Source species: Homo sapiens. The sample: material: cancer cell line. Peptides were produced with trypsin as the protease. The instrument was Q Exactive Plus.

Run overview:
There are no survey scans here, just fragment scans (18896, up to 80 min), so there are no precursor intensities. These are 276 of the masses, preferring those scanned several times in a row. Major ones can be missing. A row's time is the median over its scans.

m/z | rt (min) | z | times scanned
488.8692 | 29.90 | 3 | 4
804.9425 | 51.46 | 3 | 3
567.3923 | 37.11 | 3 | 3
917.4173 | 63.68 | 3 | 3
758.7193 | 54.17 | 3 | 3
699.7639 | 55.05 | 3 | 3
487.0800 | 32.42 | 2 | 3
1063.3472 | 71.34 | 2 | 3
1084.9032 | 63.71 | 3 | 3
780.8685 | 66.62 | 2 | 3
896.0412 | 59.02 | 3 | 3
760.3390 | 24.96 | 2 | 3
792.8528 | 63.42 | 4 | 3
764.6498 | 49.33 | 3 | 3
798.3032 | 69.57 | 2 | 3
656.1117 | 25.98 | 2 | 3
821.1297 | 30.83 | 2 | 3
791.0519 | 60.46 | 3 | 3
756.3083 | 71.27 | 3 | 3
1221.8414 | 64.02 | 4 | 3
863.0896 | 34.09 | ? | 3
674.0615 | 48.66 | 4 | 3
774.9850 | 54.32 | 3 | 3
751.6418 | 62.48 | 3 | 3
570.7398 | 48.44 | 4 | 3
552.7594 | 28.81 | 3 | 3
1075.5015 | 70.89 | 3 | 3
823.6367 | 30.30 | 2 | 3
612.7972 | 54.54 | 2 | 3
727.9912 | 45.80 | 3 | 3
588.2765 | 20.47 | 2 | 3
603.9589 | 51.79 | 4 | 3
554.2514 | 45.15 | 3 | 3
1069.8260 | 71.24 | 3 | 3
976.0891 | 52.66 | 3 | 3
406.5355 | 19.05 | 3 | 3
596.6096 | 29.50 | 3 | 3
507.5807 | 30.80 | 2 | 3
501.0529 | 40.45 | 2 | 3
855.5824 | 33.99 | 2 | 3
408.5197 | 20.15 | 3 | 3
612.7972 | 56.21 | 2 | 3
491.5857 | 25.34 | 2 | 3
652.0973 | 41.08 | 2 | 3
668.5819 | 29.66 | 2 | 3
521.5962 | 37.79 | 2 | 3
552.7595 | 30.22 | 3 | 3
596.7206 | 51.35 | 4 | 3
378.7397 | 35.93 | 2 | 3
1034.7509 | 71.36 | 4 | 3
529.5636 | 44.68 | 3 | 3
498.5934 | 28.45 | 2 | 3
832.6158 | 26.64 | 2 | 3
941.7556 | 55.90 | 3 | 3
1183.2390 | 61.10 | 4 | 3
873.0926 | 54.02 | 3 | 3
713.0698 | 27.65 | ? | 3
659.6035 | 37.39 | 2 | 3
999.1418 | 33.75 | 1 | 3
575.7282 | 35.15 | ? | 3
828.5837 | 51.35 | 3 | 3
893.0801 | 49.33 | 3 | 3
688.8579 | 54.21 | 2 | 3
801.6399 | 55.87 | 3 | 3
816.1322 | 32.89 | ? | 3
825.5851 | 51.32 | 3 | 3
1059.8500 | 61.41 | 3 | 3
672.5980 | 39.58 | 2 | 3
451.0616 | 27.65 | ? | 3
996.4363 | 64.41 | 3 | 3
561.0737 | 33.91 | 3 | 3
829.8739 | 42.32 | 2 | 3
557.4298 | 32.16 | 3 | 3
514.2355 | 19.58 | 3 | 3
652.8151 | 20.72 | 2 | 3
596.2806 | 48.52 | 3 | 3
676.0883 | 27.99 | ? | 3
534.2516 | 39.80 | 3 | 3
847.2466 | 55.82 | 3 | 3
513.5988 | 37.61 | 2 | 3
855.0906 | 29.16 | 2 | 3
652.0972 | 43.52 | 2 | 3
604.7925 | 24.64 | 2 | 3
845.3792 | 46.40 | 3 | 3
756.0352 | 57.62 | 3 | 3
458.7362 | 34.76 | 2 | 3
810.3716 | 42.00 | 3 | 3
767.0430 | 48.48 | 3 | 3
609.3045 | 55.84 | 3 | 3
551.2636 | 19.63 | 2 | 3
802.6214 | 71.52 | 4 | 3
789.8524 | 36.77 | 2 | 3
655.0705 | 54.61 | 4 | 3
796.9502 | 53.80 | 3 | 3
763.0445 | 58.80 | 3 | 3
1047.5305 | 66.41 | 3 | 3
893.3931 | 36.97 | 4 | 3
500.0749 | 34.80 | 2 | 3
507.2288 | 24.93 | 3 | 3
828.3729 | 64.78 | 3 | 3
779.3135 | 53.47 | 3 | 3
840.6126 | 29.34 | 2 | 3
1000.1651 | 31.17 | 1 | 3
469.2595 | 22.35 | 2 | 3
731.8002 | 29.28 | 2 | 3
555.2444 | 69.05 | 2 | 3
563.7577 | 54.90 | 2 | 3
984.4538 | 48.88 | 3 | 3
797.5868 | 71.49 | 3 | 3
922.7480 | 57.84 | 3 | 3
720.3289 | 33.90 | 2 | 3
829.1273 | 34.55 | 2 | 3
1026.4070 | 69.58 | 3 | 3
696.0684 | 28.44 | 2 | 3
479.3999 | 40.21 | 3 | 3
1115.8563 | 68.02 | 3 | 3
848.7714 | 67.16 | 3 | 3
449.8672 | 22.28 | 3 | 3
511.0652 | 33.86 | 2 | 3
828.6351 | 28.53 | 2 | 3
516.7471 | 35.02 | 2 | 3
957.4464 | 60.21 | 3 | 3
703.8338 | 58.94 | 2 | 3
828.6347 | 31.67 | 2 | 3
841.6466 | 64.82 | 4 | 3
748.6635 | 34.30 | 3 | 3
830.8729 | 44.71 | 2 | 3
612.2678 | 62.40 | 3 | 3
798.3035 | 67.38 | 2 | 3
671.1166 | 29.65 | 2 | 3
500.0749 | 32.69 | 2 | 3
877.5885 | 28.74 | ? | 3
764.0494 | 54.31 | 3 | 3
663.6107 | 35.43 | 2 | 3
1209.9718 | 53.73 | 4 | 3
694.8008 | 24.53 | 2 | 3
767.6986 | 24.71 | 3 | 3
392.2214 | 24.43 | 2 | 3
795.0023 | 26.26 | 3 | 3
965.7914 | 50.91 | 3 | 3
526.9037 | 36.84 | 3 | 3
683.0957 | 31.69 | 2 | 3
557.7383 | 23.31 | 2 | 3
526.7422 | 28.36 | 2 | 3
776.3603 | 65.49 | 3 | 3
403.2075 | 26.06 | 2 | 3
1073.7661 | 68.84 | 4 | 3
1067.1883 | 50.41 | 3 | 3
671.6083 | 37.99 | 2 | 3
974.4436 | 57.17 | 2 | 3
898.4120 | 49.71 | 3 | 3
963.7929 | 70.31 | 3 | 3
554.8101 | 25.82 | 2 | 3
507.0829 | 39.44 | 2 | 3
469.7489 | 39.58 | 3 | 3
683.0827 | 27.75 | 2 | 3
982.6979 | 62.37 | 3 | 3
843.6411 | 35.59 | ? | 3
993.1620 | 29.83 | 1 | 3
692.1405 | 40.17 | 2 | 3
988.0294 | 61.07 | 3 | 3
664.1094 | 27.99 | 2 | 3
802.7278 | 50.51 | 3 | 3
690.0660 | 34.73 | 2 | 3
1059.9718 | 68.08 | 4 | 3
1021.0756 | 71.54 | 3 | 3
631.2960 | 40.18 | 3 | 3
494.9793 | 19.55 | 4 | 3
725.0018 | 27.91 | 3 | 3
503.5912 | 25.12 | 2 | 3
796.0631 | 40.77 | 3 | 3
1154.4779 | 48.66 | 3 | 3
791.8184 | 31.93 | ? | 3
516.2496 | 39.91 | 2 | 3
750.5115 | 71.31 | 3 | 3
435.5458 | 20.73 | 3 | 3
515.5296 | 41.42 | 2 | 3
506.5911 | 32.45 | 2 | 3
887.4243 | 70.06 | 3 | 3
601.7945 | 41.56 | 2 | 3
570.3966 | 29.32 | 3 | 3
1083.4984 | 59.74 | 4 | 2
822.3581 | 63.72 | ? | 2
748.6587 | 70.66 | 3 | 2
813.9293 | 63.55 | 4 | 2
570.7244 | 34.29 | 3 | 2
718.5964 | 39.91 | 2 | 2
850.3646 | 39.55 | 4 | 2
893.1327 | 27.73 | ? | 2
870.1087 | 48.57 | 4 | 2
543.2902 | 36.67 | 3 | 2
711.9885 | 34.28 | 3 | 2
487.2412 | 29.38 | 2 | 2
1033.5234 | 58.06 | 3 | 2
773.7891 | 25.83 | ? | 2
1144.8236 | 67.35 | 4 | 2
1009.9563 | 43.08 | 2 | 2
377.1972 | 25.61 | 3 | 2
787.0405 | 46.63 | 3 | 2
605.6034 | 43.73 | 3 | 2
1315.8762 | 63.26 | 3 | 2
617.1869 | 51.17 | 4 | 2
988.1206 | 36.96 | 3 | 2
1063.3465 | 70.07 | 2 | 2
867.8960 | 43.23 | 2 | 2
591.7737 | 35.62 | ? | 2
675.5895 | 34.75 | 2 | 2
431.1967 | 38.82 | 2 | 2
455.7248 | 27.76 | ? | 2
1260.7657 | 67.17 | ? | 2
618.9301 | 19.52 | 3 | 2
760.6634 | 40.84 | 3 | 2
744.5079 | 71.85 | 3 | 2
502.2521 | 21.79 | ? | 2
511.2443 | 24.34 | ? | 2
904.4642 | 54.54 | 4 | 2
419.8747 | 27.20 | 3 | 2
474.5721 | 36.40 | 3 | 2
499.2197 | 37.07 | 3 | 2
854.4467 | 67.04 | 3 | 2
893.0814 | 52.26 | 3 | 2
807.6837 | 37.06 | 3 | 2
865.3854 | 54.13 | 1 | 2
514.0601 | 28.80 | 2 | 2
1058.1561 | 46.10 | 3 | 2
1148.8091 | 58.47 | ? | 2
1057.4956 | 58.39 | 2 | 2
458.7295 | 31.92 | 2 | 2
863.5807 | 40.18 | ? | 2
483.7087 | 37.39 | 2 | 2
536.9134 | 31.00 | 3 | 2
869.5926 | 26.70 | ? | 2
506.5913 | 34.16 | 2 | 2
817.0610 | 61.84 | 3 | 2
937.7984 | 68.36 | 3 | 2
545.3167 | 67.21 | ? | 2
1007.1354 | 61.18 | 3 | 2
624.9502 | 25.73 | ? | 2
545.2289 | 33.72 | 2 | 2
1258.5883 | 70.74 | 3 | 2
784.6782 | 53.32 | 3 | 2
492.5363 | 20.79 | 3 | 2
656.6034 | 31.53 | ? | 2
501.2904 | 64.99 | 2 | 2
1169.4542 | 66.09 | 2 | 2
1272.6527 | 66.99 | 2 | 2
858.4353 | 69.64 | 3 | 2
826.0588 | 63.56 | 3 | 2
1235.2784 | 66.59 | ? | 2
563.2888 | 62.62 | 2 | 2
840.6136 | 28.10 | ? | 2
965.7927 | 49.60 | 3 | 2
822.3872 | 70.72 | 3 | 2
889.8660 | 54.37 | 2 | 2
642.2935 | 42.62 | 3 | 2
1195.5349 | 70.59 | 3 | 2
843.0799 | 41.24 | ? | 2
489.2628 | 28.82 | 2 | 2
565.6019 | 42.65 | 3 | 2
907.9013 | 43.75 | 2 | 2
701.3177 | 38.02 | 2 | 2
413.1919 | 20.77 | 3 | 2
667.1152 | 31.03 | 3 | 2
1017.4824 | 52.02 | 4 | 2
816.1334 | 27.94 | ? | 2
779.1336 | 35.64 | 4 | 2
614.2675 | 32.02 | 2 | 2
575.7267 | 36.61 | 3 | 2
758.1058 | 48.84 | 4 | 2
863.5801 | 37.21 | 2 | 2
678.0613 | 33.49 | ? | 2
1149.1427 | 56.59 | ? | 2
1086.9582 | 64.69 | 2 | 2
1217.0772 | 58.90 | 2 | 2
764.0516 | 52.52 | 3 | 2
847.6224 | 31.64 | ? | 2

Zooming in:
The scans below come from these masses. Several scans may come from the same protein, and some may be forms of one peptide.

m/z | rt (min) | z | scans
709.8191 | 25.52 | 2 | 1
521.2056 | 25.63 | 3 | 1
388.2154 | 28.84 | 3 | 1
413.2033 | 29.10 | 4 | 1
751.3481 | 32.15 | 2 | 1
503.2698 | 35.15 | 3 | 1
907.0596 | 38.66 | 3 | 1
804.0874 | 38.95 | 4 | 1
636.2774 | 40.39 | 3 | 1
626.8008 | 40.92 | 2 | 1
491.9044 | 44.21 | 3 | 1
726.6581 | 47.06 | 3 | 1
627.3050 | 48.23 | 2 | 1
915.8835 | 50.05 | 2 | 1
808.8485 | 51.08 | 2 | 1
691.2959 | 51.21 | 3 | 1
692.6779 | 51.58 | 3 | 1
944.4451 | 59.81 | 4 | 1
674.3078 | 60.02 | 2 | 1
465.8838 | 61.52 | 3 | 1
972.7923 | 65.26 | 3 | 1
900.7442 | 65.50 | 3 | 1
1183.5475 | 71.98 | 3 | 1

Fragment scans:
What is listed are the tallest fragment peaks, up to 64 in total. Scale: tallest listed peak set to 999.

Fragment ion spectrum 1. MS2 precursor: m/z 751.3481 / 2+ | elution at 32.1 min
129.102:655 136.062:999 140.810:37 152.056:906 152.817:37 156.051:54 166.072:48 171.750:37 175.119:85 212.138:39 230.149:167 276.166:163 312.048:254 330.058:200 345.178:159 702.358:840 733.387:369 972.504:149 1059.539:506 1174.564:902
ID: TKDSGS(ph)ISLQETR (0.80); TKDS(ph)GSISLQETR (0.15)
Too few site-determining ions to place the modification firmly.
Peak annotations (first sequence):
129.102 655 ?
136.062 999 ?
140.810 37 ?
152.056 906 ?
152.817 37 ?
156.051 54 ?
166.072 48 ?
171.750 37 ?
175.119 85 y1
212.138 39 b2-H2O
230.149 167 b2
276.166 163 y2
312.048 254 ?
330.058 200 ?
345.178 159 b3
702.358 840 parent-H3PO4 2+
733.387 369 y6
972.504 149 y9-H3PO4
1059.539 506 y10-H3PO4
1174.564 902 y11-H3PO4

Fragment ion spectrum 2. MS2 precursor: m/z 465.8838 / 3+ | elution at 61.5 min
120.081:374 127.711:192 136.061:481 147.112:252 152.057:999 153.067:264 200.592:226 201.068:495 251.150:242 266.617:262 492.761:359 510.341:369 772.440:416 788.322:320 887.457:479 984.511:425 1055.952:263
ID: IS(ph)MPDFDLHLK (0.99)
Peak annotations:
120.081 374 imm(F)
127.711 192 ?
136.061 481 ?
147.112 252 y1
152.057 999 ?
153.067 264 ?
200.592 226 ?
201.068 495 ?
251.150 242 internal LH
266.617 262 ?
492.761 359 y8 2+
510.341 369 y4
772.440 416 y6
788.322 320 b7-H3PO4
887.457 479 y7
984.511 425 y8
1055.952 263 ?

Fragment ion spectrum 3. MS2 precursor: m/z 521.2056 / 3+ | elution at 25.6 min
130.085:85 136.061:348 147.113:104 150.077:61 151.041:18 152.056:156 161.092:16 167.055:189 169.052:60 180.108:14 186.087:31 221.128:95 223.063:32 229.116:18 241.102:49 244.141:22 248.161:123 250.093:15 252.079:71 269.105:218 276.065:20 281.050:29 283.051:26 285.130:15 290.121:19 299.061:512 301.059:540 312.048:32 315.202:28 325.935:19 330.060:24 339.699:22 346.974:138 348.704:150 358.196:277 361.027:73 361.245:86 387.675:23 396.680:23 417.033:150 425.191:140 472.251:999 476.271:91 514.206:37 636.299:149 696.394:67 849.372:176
ID: MHSTGTGS(ph)SC(cam)DLTK (0.80); MHSTGTGSS(ph)C(cam)DLTK (0.20)
Too few site-determining ions to place the modification firmly.
Peak annotations (first sequence):
130.085 85 y1-NH3
136.061 348 ?
147.113 104 y1
150.077 61 ?
151.041 18 ?
152.056 156 ?
161.092 16 ?
167.055 189 ?
169.052 60 ?
180.108 14 ?
186.087 31 ?
221.128 95 ?
223.063 32 ?
229.116 18 ?
241.102 49 ?
244.141 22 ?
248.161 123 y2
250.093 15 ?
252.079 71 ?
269.105 218 b2
276.065 20 ?
281.050 29 ?
283.051 26 ?
285.130 15 ?
290.121 19 ?
299.061 512 ?
301.059 540 ?
312.048 32 ?
315.202 28 ?
325.935 19 ?
330.060 24 ?
339.699 22 ?
346.974 138 ?
348.704 150 ?
358.196 277 ?
361.027 73 ?
361.245 86 y3
387.675 23 ?
396.680 23 y7-H3PO4 2+
417.033 150 ?
425.191 140 y8-H3PO4 2+
472.251 999 ?
476.271 91 y4
514.206 37 b5
636.299 149 y5
696.394 67 ?
849.372 176 y8-H3PO4

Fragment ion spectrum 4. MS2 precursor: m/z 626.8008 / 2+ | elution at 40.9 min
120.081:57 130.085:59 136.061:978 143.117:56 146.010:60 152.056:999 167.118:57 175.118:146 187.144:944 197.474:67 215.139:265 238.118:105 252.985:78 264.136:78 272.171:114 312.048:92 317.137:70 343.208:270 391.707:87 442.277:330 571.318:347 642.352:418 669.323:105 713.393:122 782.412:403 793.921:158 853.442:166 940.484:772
ID: TLSAS(ph)AAEVAPR (0.99)
Peak annotations:
120.081 57 ?
130.085 59 ?
136.061 978 ?
143.117 56 ?
146.010 60 ?
152.056 999 ?
167.118 57 ?
175.118 146 y1
187.144 944 a2
197.474 67 ?
215.139 265 b2
238.118 105 ?
252.985 78 ?
264.136 78 ?
272.171 114 y2
312.048 92 ?
317.137 70 ?
343.208 270 y3
391.707 87 y8-H3PO4 2+
442.277 330 y4
571.318 347 y5
642.352 418 y6
669.323 105 ?
713.393 122 y7
782.412 403 y8-H3PO4
793.921 158 ?
853.442 166 y9-H3PO4
940.484 772 y10-H3PO4

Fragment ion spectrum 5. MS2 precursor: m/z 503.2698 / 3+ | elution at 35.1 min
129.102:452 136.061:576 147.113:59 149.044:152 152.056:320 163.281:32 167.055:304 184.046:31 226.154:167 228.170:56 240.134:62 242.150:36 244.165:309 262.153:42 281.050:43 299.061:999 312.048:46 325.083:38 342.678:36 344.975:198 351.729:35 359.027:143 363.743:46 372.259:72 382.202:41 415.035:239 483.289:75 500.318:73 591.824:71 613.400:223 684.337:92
ID: VKT(ph)PEM(ox)IIQKPK (0.99)
Peak annotations:
129.102 452 y1-H2O
136.061 576 ?
147.113 59 y1
149.044 152 ?
152.056 320 ?
163.281 32 ?
167.055 304 ?
184.046 31 ?
226.154 167 y2-H2O
228.170 56 b2
240.134 62 ?
242.150 36 y4-NH3 2+
244.165 309 y2
262.153 42 ?
281.050 43 ?
299.061 999 ?
312.048 46 ?
325.083 38 ?
342.678 36 ?
344.975 198 ?
351.729 35 ?
359.027 143 ?
363.743 46 y6 2+
372.259 72 y3
382.202 41 ?
415.035 239 ?
483.289 75 y4-NH3
500.318 73 y4
591.824 71 y10-H3PO4 2+
613.400 223 y5
684.337 92 b6-H3PO4

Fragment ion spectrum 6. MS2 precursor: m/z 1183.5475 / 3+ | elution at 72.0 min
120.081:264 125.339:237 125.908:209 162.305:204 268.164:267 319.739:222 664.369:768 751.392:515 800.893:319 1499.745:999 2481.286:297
ID: LDDQS(ph)EDEALELEGPLITPGSGSIYSSPGLYSK selected as M+1 (0.40); LDDQSEDEALELEGPLIT(ph)PGSGSIYSSPGLYSK selected as M+1 (0.20)
Too few site-determining ions to place the modification firmly.
Peak annotations (first sequence):
120.081 264 ?
125.339 237 ?
125.908 209 ?
162.305 204 ?
268.164 267 internal GPL
319.739 222 ?
664.369 768 y6
751.392 515 y7
800.893 319 y16 2+
1499.745 999 y15
2481.286 297 ?

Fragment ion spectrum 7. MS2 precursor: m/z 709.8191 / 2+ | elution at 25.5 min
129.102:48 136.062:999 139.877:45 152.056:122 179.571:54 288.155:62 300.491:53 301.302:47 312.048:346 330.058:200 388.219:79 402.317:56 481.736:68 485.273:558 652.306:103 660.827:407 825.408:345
ID: SSIAHSS(ph)PSPPGSK (0.40); SSIAHSSPS(ph)PPGSK (0.25); SSIAHS(ph)SPSPPGSK (0.20)
Too few site-determining ions to place the modification firmly.
Peak annotations (first sequence):
129.102 48 y1-H2O
136.062 999 ?
139.877 45 ?
152.056 122 ?
179.571 54 ?
288.155 62 b3
300.491 53 ?
301.302 47 ?
312.048 346 ?
330.058 200 ?
388.219 79 y4
402.317 56 ?
481.736 68 y10-H3PO4 2+
485.273 558 y5
652.306 103 b7-H3PO4
660.827 407 parent-H3PO4 2+
825.408 345 y9-H3PO4

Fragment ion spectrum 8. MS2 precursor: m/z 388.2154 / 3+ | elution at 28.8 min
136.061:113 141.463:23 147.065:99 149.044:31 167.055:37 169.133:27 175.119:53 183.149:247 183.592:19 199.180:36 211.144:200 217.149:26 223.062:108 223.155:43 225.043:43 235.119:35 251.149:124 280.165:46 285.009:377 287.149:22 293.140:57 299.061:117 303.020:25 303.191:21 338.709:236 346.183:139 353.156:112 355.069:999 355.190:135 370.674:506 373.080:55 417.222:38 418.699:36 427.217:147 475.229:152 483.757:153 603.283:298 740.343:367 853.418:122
ID: VPLIHQEGNR (0.99)
Peak annotations:
136.061 113 ?
141.463 23 ?
147.065 99 ?
149.044 31 ?
167.055 37 ?
169.133 27 a2
175.119 53 y1
183.149 247 ?
183.592 19 ?
199.180 36 ?
211.144 200 ?
217.149 26 ?
223.062 108 ?
223.155 43 ?
225.043 43 ?
235.119 35 ?
251.149 124 ?
280.165 46 ?
285.009 377 ?
287.149 22 ?
293.140 57 y5-H2O 2+
299.061 117 ?
303.020 25 ?
303.191 21 ?
338.709 236 ?
346.183 139 y3
353.156 112 ?
355.069 999 ?
355.190 135 y9 3+
370.674 506 y6 2+
373.080 55 ?
417.222 38 ?
418.699 36 y7-NH3 2+
427.217 147 y7 2+
475.229 152 y4
483.757 153 y8 2+
603.283 298 y5
740.343 367 y6
853.418 122 y7

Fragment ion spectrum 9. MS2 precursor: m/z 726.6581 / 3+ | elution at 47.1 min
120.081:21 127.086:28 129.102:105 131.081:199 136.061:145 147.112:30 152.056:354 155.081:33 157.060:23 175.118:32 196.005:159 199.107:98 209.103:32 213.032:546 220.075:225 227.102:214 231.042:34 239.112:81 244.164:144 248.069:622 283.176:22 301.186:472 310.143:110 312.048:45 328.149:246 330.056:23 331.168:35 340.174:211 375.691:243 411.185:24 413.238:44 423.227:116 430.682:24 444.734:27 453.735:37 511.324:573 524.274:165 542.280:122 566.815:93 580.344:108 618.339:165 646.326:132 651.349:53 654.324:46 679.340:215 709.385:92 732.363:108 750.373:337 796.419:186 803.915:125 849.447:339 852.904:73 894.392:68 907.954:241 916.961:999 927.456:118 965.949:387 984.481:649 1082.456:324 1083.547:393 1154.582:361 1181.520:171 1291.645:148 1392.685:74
ID: SC(cam)PETLTHAVGMSES(ph)PIGPK (0.85); SC(cam)PETLTHAVGMS(ph)ESPIGPK (0.10)
Too few site-determining ions to place the modification firmly.
Peak annotations (first sequence):
120.081 21 ?
127.086 28 internal GP-CO
129.102 105 y1-H2O
131.081 199 ?
136.061 145 ?
147.112 30 y1
152.056 354 ?
155.081 33 internal GP
157.060 23 ?
175.118 32 ?
196.005 159 ?
199.107 98 internal PE-CO
209.103 32 internal HA
213.032 546 ?
220.075 225 a2
227.102 214 internal PE
231.042 34 ?
239.112 81 internal TH
244.164 144 y2
248.069 622 b2
283.176 22 y3-H2O
301.186 472 y3
310.143 110 ?
312.048 45 ?
328.149 246 internal PET
330.056 23 ?
331.168 35 ?
340.174 211 ?
375.691 243 ?
411.185 24 ?
413.238 44 ?
423.227 116 ?
430.682 24 ?
444.734 27 ?
453.735 37 ?
511.324 573 y5
524.274 165 ?
542.280 122 y11-H3PO4 2+
566.815 93 ?
580.344 108 y6-H3PO4
618.339 165 ?
646.326 132 y13-H3PO4 2+
651.349 53 ?
654.324 46 ?
679.340 215 internal PETLTH
709.385 92 y7-H3PO4
732.363 108 ?
750.373 337 ?
796.419 186 y8-H3PO4
803.915 125 y16-H3PO4 2+
849.447 339 ?
852.904 73 y16 2+
894.392 68 y8
907.954 241 ?
916.961 999 y18-H3PO4 2+
927.456 118 y9-H3PO4
965.949 387 y18 2+
984.481 649 y10-H3PO4
1082.456 324 y10
1083.547 393 y11-H3PO4
1154.582 361 y12-H3PO4
1181.520 171 y11
1291.645 148 y13-H3PO4
1392.685 74 y14-H3PO4

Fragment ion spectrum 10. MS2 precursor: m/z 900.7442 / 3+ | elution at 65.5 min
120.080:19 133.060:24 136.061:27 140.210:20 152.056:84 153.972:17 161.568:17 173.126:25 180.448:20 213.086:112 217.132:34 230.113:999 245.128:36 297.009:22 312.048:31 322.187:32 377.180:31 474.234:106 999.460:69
ID: SLGSVS(ph)PSSSGFSSPHSGSTISIPFPN (0.15); SLGSVSPSSSGFSS(ph)PHSGSTISIPFPN (0.10)
Too few site-determining ions to place the modification firmly.
Peak annotations (first sequence):
120.080 19 imm(F)
133.060 24 y1
136.061 27 ?
140.210 20 ?
152.056 84 ?
153.972 17 ?
161.568 17 ?
173.126 25 a2
180.448 20 ?
213.086 112 y2-NH3
217.132 34 internal PF-CO
230.113 999 y2
245.128 36 internal PF
297.009 22 ?
312.048 31 ?
322.187 32 ?
377.180 31 y3
474.234 106 y4
999.460 69 ?

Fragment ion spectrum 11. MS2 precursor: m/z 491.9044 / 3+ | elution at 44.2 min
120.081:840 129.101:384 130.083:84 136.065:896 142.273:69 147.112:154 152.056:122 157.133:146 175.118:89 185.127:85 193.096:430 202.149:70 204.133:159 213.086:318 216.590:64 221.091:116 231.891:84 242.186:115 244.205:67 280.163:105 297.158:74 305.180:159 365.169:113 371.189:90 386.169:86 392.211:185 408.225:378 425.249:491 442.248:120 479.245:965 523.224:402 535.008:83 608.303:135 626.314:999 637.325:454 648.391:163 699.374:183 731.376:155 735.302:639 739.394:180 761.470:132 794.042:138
ID: KLS(ph)NPDIFSSTGK (0.99)
Peak annotations:
120.081 840 imm(F)
129.101 384 y1-H2O
130.083 84 y1-NH3
136.065 896 ?
142.273 69 ?
147.112 154 y1
152.056 122 ?
157.133 146 ?
175.118 89 ?
185.127 85 ?
193.096 430 ?
202.149 70 ?
204.133 159 y2
213.086 318 internal PD
216.590 64 ?
221.091 116 ?
231.891 84 ?
242.186 115 b2
244.205 67 ?
280.163 105 ?
297.158 74 ?
305.180 159 y3
365.169 113 ?
371.189 90 ?
386.169 86 ?
392.211 185 y4
408.225 378 ?
425.249 491 b4-H3PO4
442.248 120 ?
479.245 965 y5
523.224 402 b4
535.008 83 ?
608.303 135 y6-H2O
626.314 999 y6
637.325 454 b6-H3PO4
648.391 163 ?
699.374 183 ?
731.376 155 ?
735.302 639 b6
739.394 180 y7
761.470 132 ?
794.042 138 ?

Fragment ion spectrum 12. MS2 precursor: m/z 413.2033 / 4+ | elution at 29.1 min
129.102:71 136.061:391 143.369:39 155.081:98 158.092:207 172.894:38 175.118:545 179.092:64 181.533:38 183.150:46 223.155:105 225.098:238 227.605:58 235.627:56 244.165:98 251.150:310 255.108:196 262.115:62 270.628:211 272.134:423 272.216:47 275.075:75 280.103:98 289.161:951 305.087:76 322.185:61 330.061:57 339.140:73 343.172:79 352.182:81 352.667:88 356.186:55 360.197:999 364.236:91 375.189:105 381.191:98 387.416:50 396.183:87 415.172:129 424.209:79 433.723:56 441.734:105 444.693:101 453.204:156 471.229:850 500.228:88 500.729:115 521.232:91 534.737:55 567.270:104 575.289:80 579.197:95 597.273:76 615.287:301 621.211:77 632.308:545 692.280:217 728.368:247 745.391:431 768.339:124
ID: NSHMNALHLGSQANR (0.99)
Peak annotations:
129.102 71 ?
136.061 391 ?
143.369 39 ?
155.081 98 ?
158.092 207 y1-NH3
172.894 38 ?
175.118 545 y1
179.092 64 ?
181.533 38 ?
183.150 46 ?
223.155 105 internal LH-CO
225.098 238 internal SH
227.605 58 ?
235.627 56 ?
244.165 98 ?
251.150 310 internal LH
255.108 196 ?
262.115 62 ?
270.628 211 ?
272.134 423 y2-NH3
272.216 47 ?
275.075 75 ?
280.103 98 ?
289.161 951 y2
305.087 76 ?
322.185 61 internal ALH
330.061 57 ?
339.140 73 b3
343.172 79 y3-NH3
352.182 81 ?
352.667 88 ?
356.186 55 ?
360.197 999 y3
364.236 91 internal LHL
375.189 105 ?
381.191 98 ?
387.416 50 ?
396.183 87 ?
415.172 129 ?
424.209 79 ?
433.723 56 ?
441.734 105 ?
444.693 101 b8-NH3 2+
453.204 156 b8 2+
471.229 850 y4-NH3
500.228 88 ?
500.729 115 ?
521.232 91 ?
534.737 55 ?
567.270 104 ?
575.289 80 y5
579.197 95 ?
597.273 76 ?
615.287 301 y6-NH3
621.211 77 ?
632.308 545 y6
692.280 217 ?
728.368 247 y7-NH3
745.391 431 y7
768.339 124 b7

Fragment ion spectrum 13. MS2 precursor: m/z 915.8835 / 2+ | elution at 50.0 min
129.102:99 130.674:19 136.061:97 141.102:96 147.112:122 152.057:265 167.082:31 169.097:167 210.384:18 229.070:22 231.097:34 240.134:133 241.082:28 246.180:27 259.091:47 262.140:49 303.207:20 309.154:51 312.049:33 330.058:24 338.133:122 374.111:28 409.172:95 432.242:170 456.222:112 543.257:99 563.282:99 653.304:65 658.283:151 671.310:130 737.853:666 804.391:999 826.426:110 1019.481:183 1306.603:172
ID: EEPAAS(ph)FSQPGSMGLDK (0.98)
Peak annotations:
129.102 99 y1-H2O
130.674 19 ?
136.061 97 ?
141.102 96 internal PA-CO
147.112 122 y1
152.057 265 ?
167.082 31 ?
169.097 167 internal PA
210.384 18 ?
229.070 22 ?
231.097 34 a2
240.134 133 internal PAA
241.082 28 b2-H2O
246.180 27 ?
259.091 47 b2
262.140 49 y2
303.207 20 ?
309.154 51 ?
312.049 33 ?
330.058 24 ?
338.133 122 b3-H2O
374.111 28 ?
409.172 95 b4-H2O
432.242 170 y4
456.222 112 ?
543.257 99 internal PGSMGL
563.282 99 y5
653.304 65 ?
658.283 151 ?
671.310 130 ?
737.853 666 y15-H3PO4 2+
804.391 999 y8
826.426 110 ?
1019.481 183 y10
1306.603 172 y13-H3PO4

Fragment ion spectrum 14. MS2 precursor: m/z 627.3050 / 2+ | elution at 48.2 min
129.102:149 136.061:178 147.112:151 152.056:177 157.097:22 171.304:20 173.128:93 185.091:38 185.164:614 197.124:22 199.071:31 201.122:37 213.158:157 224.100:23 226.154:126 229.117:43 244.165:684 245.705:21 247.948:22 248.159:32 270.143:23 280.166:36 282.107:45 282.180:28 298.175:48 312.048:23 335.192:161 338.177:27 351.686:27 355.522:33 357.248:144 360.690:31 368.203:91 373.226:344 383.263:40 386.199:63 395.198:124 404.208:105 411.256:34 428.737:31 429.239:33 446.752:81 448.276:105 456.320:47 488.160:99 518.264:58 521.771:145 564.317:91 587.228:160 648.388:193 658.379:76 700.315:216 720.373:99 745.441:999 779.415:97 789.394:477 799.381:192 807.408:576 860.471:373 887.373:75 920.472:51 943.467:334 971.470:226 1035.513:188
ID: LVS(ph)ESSDVLPK (0.75); LVSES(ph)SDVLPK (0.20)
Too few site-determining ions to place the modification firmly.
Peak annotations (first sequence):
129.102 149 y1-H2O
136.061 178 ?
147.112 151 y1
152.056 177 ?
157.097 22 ?
171.304 20 ?
173.128 93 ?
185.091 38 ?
185.164 614 a2
197.124 22 ?
199.071 31 ?
201.122 37 ?
213.158 157 b2
224.100 23 ?
226.154 126 y2-H2O
229.117 43 ?
244.165 684 y2
245.705 21 ?
247.948 22 ?
248.159 32 ?
270.143 23 ?
280.166 36 ?
282.107 45 ?
282.180 28 b3-H3PO4
298.175 48 ?
312.048 23 ?
335.192 161 ?
338.177 27 ?
351.686 27 ?
355.522 33 ?
357.248 144 y3
360.690 31 ?
368.203 91 ?
373.226 344 ?
383.263 40 ?
386.199 63 ?
395.198 124 ?
404.208 105 ?
411.256 34 ?
428.737 31 ?
429.239 33 ?
446.752 81 ?
448.276 105 ?
456.320 47 y4
488.160 99 ?
518.264 58 ?
521.771 145 y10-H3PO4 2+
564.317 91 ?
587.228 160 ?
648.388 193 ?
658.379 76 y6
700.315 216 b7-H3PO4
720.373 99 ?
745.441 999 ?
779.415 97 ?
789.394 477 ?
799.381 192 b8-H3PO4
807.408 576 ?
860.471 373 ?
887.373 75 ?
920.472 51 ?
943.467 334 y9-H3PO4
971.470 226 ?
1035.513 188 ?

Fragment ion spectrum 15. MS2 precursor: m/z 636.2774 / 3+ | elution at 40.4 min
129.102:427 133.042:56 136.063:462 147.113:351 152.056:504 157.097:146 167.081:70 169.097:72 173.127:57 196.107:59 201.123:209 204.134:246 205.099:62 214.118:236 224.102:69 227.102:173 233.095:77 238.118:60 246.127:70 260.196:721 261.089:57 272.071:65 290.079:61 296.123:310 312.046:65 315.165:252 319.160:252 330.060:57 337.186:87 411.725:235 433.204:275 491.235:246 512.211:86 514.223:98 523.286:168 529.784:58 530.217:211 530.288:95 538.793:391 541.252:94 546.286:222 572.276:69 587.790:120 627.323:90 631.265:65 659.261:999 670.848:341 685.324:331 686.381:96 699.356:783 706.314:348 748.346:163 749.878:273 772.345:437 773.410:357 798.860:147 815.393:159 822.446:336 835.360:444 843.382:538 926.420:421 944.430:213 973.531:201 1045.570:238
ID: GGVTGS(ph)PEASISGS(ph)KGDLK (0.65); GGVTGS(ph)PEASIS(ph)GSKGDLK (0.20)
Too few site-determining ions to place the modification firmly.
Peak annotations (first sequence):
129.102 427 y1-H2O
133.042 56 ?
136.063 462 ?
147.113 351 y1
152.056 504 ?
157.097 146 ?
167.081 70 ?
169.097 72 ?
173.127 57 ?
196.107 59 b3-H2O
201.123 209 ?
204.134 246 ?
205.099 62 ?
214.118 236 b3
224.102 69 ?
227.102 173 ?
233.095 77 ?
238.118 60 ?
246.127 70 ?
260.196 721 y2
261.089 57 ?
272.071 65 ?
290.079 61 ?
296.123 310 ?
312.046 65 ?
315.165 252 b4
319.160 252 ?
330.060 57 ?
337.186 87 ?
411.725 235 ?
433.204 275 ?
491.235 246 ?
512.211 86 ?
514.223 98 ?
523.286 168 ?
529.784 58 ?
530.217 211 ?
530.288 95 ?
538.793 391 ?
541.252 94 ?
546.286 222 ?
572.276 69 ?
587.790 120 ?
627.323 90 ?
631.265 65 ?
659.261 999 ?
670.848 341 ?
685.324 331 ?
686.381 96 y7-H3PO4
699.356 783 ?
706.314 348 ?
748.346 163 ?
749.878 273 ?
772.345 437 ?
773.410 357 y8-H3PO4
798.860 147 ?
815.393 159 ?
822.446 336 ?
835.360 444 ?
843.382 538 ?
926.420 421 ?
944.430 213 ?
973.531 201 y10-H3PO4
1045.570 238 ?
Probable co-eluting peptide: EREDEIATMEC(cam)INNGK, charge 3, m/z 636.95; its peaks: y2 204.134, b4 530.217, b5 659.261, b6 772.345, b7 843.382, b8 944.430

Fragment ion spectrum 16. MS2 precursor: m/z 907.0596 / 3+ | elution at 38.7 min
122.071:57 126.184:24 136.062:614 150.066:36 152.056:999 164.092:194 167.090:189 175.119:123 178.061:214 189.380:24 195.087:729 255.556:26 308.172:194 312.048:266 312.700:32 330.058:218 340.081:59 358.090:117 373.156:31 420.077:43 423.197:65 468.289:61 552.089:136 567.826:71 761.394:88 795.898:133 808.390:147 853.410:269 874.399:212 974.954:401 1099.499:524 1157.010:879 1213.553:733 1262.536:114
ID: GHIDSYGADDS(ph)EEEGAGPVERPPVR (0.90)
Peak annotations:
122.071 57 ?
126.184 24 ?
136.062 614 ?
150.066 36 ?
152.056 999 ?
164.092 194 ?
167.090 189 a2
175.119 123 y1
178.061 214 ?
189.380 24 ?
195.087 729 b2
255.556 26 ?
308.172 194 b3
312.048 266 ?
312.700 32 y5 2+
330.058 218 ?
340.081 59 ?
358.090 117 ?
373.156 31 ?
420.077 43 ?
423.197 65 b4
468.289 61 y4
552.089 136 ?
567.826 71 y11 2+
761.394 88 y14 2+
795.898 133 y15-H3PO4 2+
808.390 147 ?
853.410 269 y16-H3PO4 2+
874.399 212 parent-H3PO4 3+
974.954 401 y19-H3PO4 2+
1099.499 524 ?
1157.010 879 ?
1213.553 733 ?
1262.536 114 ?

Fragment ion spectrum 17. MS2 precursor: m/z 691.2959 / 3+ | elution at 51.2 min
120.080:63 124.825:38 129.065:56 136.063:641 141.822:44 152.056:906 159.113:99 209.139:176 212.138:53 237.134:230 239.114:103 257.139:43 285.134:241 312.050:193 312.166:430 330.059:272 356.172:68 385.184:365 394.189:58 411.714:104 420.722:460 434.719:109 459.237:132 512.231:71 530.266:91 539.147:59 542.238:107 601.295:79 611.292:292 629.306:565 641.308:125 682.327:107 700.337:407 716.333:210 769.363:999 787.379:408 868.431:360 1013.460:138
ID: HTFSGVASVES(ph)SSGEAFHVG (0.45); HTFSGVASVESS(ph)SGEAFHVG (0.25); HTFSGVASVESSS(ph)GEAFHVG (0.15)
Too few site-determining ions to place the modification firmly.
Peak annotations (first sequence):
120.080 63 imm(F)
124.825 38 ?
129.065 56 ?
136.063 641 ?
141.822 44 ?
152.056 906 ?
159.113 99 ?
209.139 176 internal HV-CO
212.138 53 ?
237.134 230 internal HV
239.114 103 b2
257.139 43 internal FH-CO
285.134 241 internal FH
312.050 193 ?
312.166 430 y3
330.059 272 ?
356.172 68 internal AFH
385.184 365 b8-H2O 2+
394.189 58 b8 2+
411.714 104 ?
420.722 460 ?
434.719 109 b9-H2O 2+
459.237 132 y4
512.231 71 b5-H2O
530.266 91 y5
539.147 59 ?
542.238 107 ?
601.295 79 ?
611.292 292 b6-H2O
629.306 565 b6
641.308 125 y6-H2O
682.327 107 b7-H2O
700.337 407 b7
716.333 210 y7
769.363 999 b8-H2O
787.379 408 b8
868.431 360 b9-H2O
1013.460 138 ?

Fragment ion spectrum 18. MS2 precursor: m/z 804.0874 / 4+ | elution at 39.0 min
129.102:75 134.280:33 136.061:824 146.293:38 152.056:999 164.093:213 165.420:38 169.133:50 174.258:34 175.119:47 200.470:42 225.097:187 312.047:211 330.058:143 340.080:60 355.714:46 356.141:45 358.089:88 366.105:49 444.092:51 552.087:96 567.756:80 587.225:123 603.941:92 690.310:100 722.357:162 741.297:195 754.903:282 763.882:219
ID: SHMSGSPGPGGS(ph)NTAPST(ph)PVIGGSDKPGMEEK (0.30); SHMSGSPGPGGSNT(ph)APST(ph)PVIGGSDKPGMEEK (0.25); SHMSGSPGPGGSNTAPS(ph)T(ph)PVIGGSDKPGMEEK (0.20); SHMSGSPGPGGS(ph)NTAPS(ph)TPVIGGSDKPGMEEK (0.05)
Too few site-determining ions to place the modification firmly.
Peak annotations (first sequence):
129.102 75 y1-H2O
134.280 33 ?
136.061 824 ?
146.293 38 ?
152.056 999 ?
164.093 213 ?
165.420 38 ?
169.133 50 ?
174.258 34 ?
175.119 47 ?
200.470 42 ?
225.097 187 b2
312.047 211 ?
330.058 143 ?
340.080 60 ?
355.714 46 ?
356.141 45 b3
358.089 88 ?
366.105 49 internal PST(ph)
444.092 51 ?
552.087 96 ?
567.756 80 y11 2+
587.225 123 b6
603.941 92 ?
690.310 100 y6
722.357 162 y14 2+
741.297 195 b8
754.903 282 ?
763.882 219 y15-H3PO4 2+

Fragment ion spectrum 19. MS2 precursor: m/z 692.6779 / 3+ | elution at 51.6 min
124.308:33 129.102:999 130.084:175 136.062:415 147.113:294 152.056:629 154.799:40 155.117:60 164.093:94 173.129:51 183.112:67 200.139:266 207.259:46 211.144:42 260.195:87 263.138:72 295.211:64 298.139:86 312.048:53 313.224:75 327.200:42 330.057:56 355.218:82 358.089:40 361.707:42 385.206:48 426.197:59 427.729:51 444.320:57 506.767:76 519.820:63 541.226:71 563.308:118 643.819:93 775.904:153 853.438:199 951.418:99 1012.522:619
ID: AKLDS(ph)LQDIGMDHQALLK (0.99)
Peak annotations:
124.308 33 ?
129.102 999 y1-H2O
130.084 175 y1-NH3
136.062 415 ?
147.113 294 y1
152.056 629 ?
154.799 40 ?
155.117 60 ?
164.093 94 ?
173.129 51 ?
183.112 67 b2-NH3
200.139 266 b2
207.259 46 ?
211.144 42 ?
260.195 87 y2
263.138 72 ?
295.211 64 b3-H2O
298.139 86 ?
312.048 53 ?
313.224 75 b3
327.200 42 ?
330.057 56 ?
355.218 82 y6 2+
358.089 40 ?
361.707 42 ?
385.206 48 ?
426.197 59 ?
427.729 51 ?
444.320 57 y4
506.767 76 y9 2+
519.820 63 ?
541.226 71 ?
563.308 118 y10 2+
643.819 93 ?
775.904 153 y14-H3PO4 2+
853.438 199 b8-H3PO4
951.418 99 b8
1012.522 619 y9

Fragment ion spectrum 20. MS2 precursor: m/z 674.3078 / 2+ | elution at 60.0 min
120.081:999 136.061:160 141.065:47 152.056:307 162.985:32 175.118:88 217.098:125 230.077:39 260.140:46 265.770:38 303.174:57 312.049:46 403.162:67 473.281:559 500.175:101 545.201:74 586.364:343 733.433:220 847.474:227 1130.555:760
ID: FS(ph)ADNFIGIQR (0.99)
Peak annotations:
120.081 999 imm(F)
136.061 160 ?
141.065 47 ?
152.056 307 ?
162.985 32 ?
175.118 88 y1
217.098 125 b2-H3PO4
230.077 39 internal DN
260.140 46 ?
265.770 38 ?
303.174 57 y2
312.049 46 ?
403.162 67 b4-H3PO4
473.281 559 y4
500.175 101 ?
545.201 74 ?
586.364 343 y5
733.433 220 y6
847.474 227 y7
1130.555 760 ?

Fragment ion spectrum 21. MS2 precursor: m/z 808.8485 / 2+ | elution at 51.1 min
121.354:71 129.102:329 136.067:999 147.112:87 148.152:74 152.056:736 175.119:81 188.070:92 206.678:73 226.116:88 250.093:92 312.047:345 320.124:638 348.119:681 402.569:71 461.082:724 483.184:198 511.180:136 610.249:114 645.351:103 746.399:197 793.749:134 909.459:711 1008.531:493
ID: DS(ph)YYVYTQQELK (0.99)
Peak annotations:
121.354 71 ?
129.102 329 y1-H2O
136.067 999 ?
147.112 87 y1
148.152 74 ?
152.056 736 ?
175.119 81 ?
188.070 92 ?
206.678 73 ?
226.116 88 ?
250.093 92 ?
312.047 345 ?
320.124 638 ?
348.119 681 b3-H3PO4
402.569 71 ?
461.082 724 ?
483.184 198 ?
511.180 136 b4-H3PO4
610.249 114 b5-H3PO4
645.351 103 y5
746.399 197 y6
793.749 134 ?
909.459 711 y7
1008.531 493 y8

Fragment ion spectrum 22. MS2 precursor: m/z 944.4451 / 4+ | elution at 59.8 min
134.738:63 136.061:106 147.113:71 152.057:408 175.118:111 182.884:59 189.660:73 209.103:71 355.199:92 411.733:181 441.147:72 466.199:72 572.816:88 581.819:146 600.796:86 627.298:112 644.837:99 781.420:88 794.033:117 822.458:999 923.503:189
ID: unknown

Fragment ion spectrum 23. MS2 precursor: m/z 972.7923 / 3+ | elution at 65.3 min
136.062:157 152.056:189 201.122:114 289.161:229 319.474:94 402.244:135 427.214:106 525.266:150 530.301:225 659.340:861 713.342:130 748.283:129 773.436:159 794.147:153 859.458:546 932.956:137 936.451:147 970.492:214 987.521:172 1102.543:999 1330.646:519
ID: GAGPELSTGPSPGS(ph)PTLDIDQSIEQLNR (0.55); GAGPELSTGPS(ph)PGSPTLDIDQSIEQLNR (0.30)
Too few site-determining ions to place the modification firmly.
Peak annotations (first sequence):
136.062 157 ?
152.056 189 ?
201.122 114 internal LS
289.161 229 y2
319.474 94 ?
402.244 135 y3
427.214 106 internal PELS
525.266 150 b6
530.301 225 y4
659.340 861 y5
713.342 130 b8
748.283 129 ?
773.436 159 ?
794.147 153 ?
859.458 546 y7
932.956 137 y17-H3PO4 2+
936.451 147 b11-H2O
970.492 214 y8-NH3
987.521 172 y8
1102.543 999 y9
1330.646 519 y11

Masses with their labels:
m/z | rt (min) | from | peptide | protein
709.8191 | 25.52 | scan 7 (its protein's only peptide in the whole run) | SSIAHSS(ph)PSPPGSK (site uncertain) | TOX2 (rests on one peptide)
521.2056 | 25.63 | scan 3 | MHSTGTGS(ph)SC(cam)DLTK (site uncertain) | ARHGAP31
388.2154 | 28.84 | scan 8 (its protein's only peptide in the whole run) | VPLIHQEGNR | AIP (rests on one peptide)
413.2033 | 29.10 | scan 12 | NSHMNALHLGSQANR | G6PD
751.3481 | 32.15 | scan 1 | TKDSGS(ph)ISLQETR (site uncertain) | SLK
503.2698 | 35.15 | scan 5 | VKT(ph)PEM(ox)IIQKPK | AHNAK
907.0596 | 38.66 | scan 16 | GHIDSYGADDS(ph)EEEGAGPVERPPVR | PJA1
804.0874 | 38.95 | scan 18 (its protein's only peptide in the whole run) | SHMSGSPGPGGS(ph)NTAPST(ph)PVIGGSDKPGMEEK (only a guess) | ESYT2, if the peptide is right (rests on one peptide)
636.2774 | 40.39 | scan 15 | GGVTGS(ph)PEASISGS(ph)KGDLK (site uncertain) | AHNAK
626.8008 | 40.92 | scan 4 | TLSAS(ph)AAEVAPR | PTPN21
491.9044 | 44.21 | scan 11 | KLS(ph)NPDIFSSTGK | MAST2
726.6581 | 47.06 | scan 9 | SC(cam)PETLTHAVGMSES(ph)PIGPK (site uncertain) | TNS3
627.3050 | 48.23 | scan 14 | LVS(ph)ESSDVLPK (site uncertain) | KRT8 (or a close relative)
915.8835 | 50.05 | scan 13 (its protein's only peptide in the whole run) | EEPAAS(ph)FSQPGSMGLDK | MCFD2 (rests on one peptide)
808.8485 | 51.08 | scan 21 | DS(ph)YYVYTQQELK | DOCK5
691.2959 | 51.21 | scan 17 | HTFSGVASVES(ph)SSGEAFHVG (site uncertain) | AHSG of Bos taurus, a contaminant
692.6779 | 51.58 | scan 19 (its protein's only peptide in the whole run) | AKLDS(ph)LQDIGMDHQALLK | NUCB2 (rests on one peptide)
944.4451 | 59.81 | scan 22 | unknown | -
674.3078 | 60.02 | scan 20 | FS(ph)ADNFIGIQR | CCNYL1
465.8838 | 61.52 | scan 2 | IS(ph)MPDFDLHLK | AHNAK
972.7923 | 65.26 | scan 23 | GAGPELSTGPSPGS(ph)PTLDIDQSIEQLNR (site uncertain) | TNS3
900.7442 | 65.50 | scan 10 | SLGSVS(ph)PSSSGFSSPHSGSTISIPFPN (only a guess) | TNS3, if the peptide is right
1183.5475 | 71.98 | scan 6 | LDDQS(ph)EDEALELEGPLITPGSGSIYSSPGLYSK selected as M+1 (only a guess) | FERMT2, if the peptide is right

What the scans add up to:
- Scans 2, 5 and 15: 3 peptides of Neuroblast differentiation-associated protein AHNAK (AHNAK, Q09666). These scans cover residues 488-499, 2579-2589 and 5726-5744 of its 5890 residues.
- Scans 9 and 23: 2 peptides of Tensin-3 (TNS3, Q68CZ2). These scans cover residues 677-704 and 887-906 of its 1445 residues. Scan 10 may belong here too.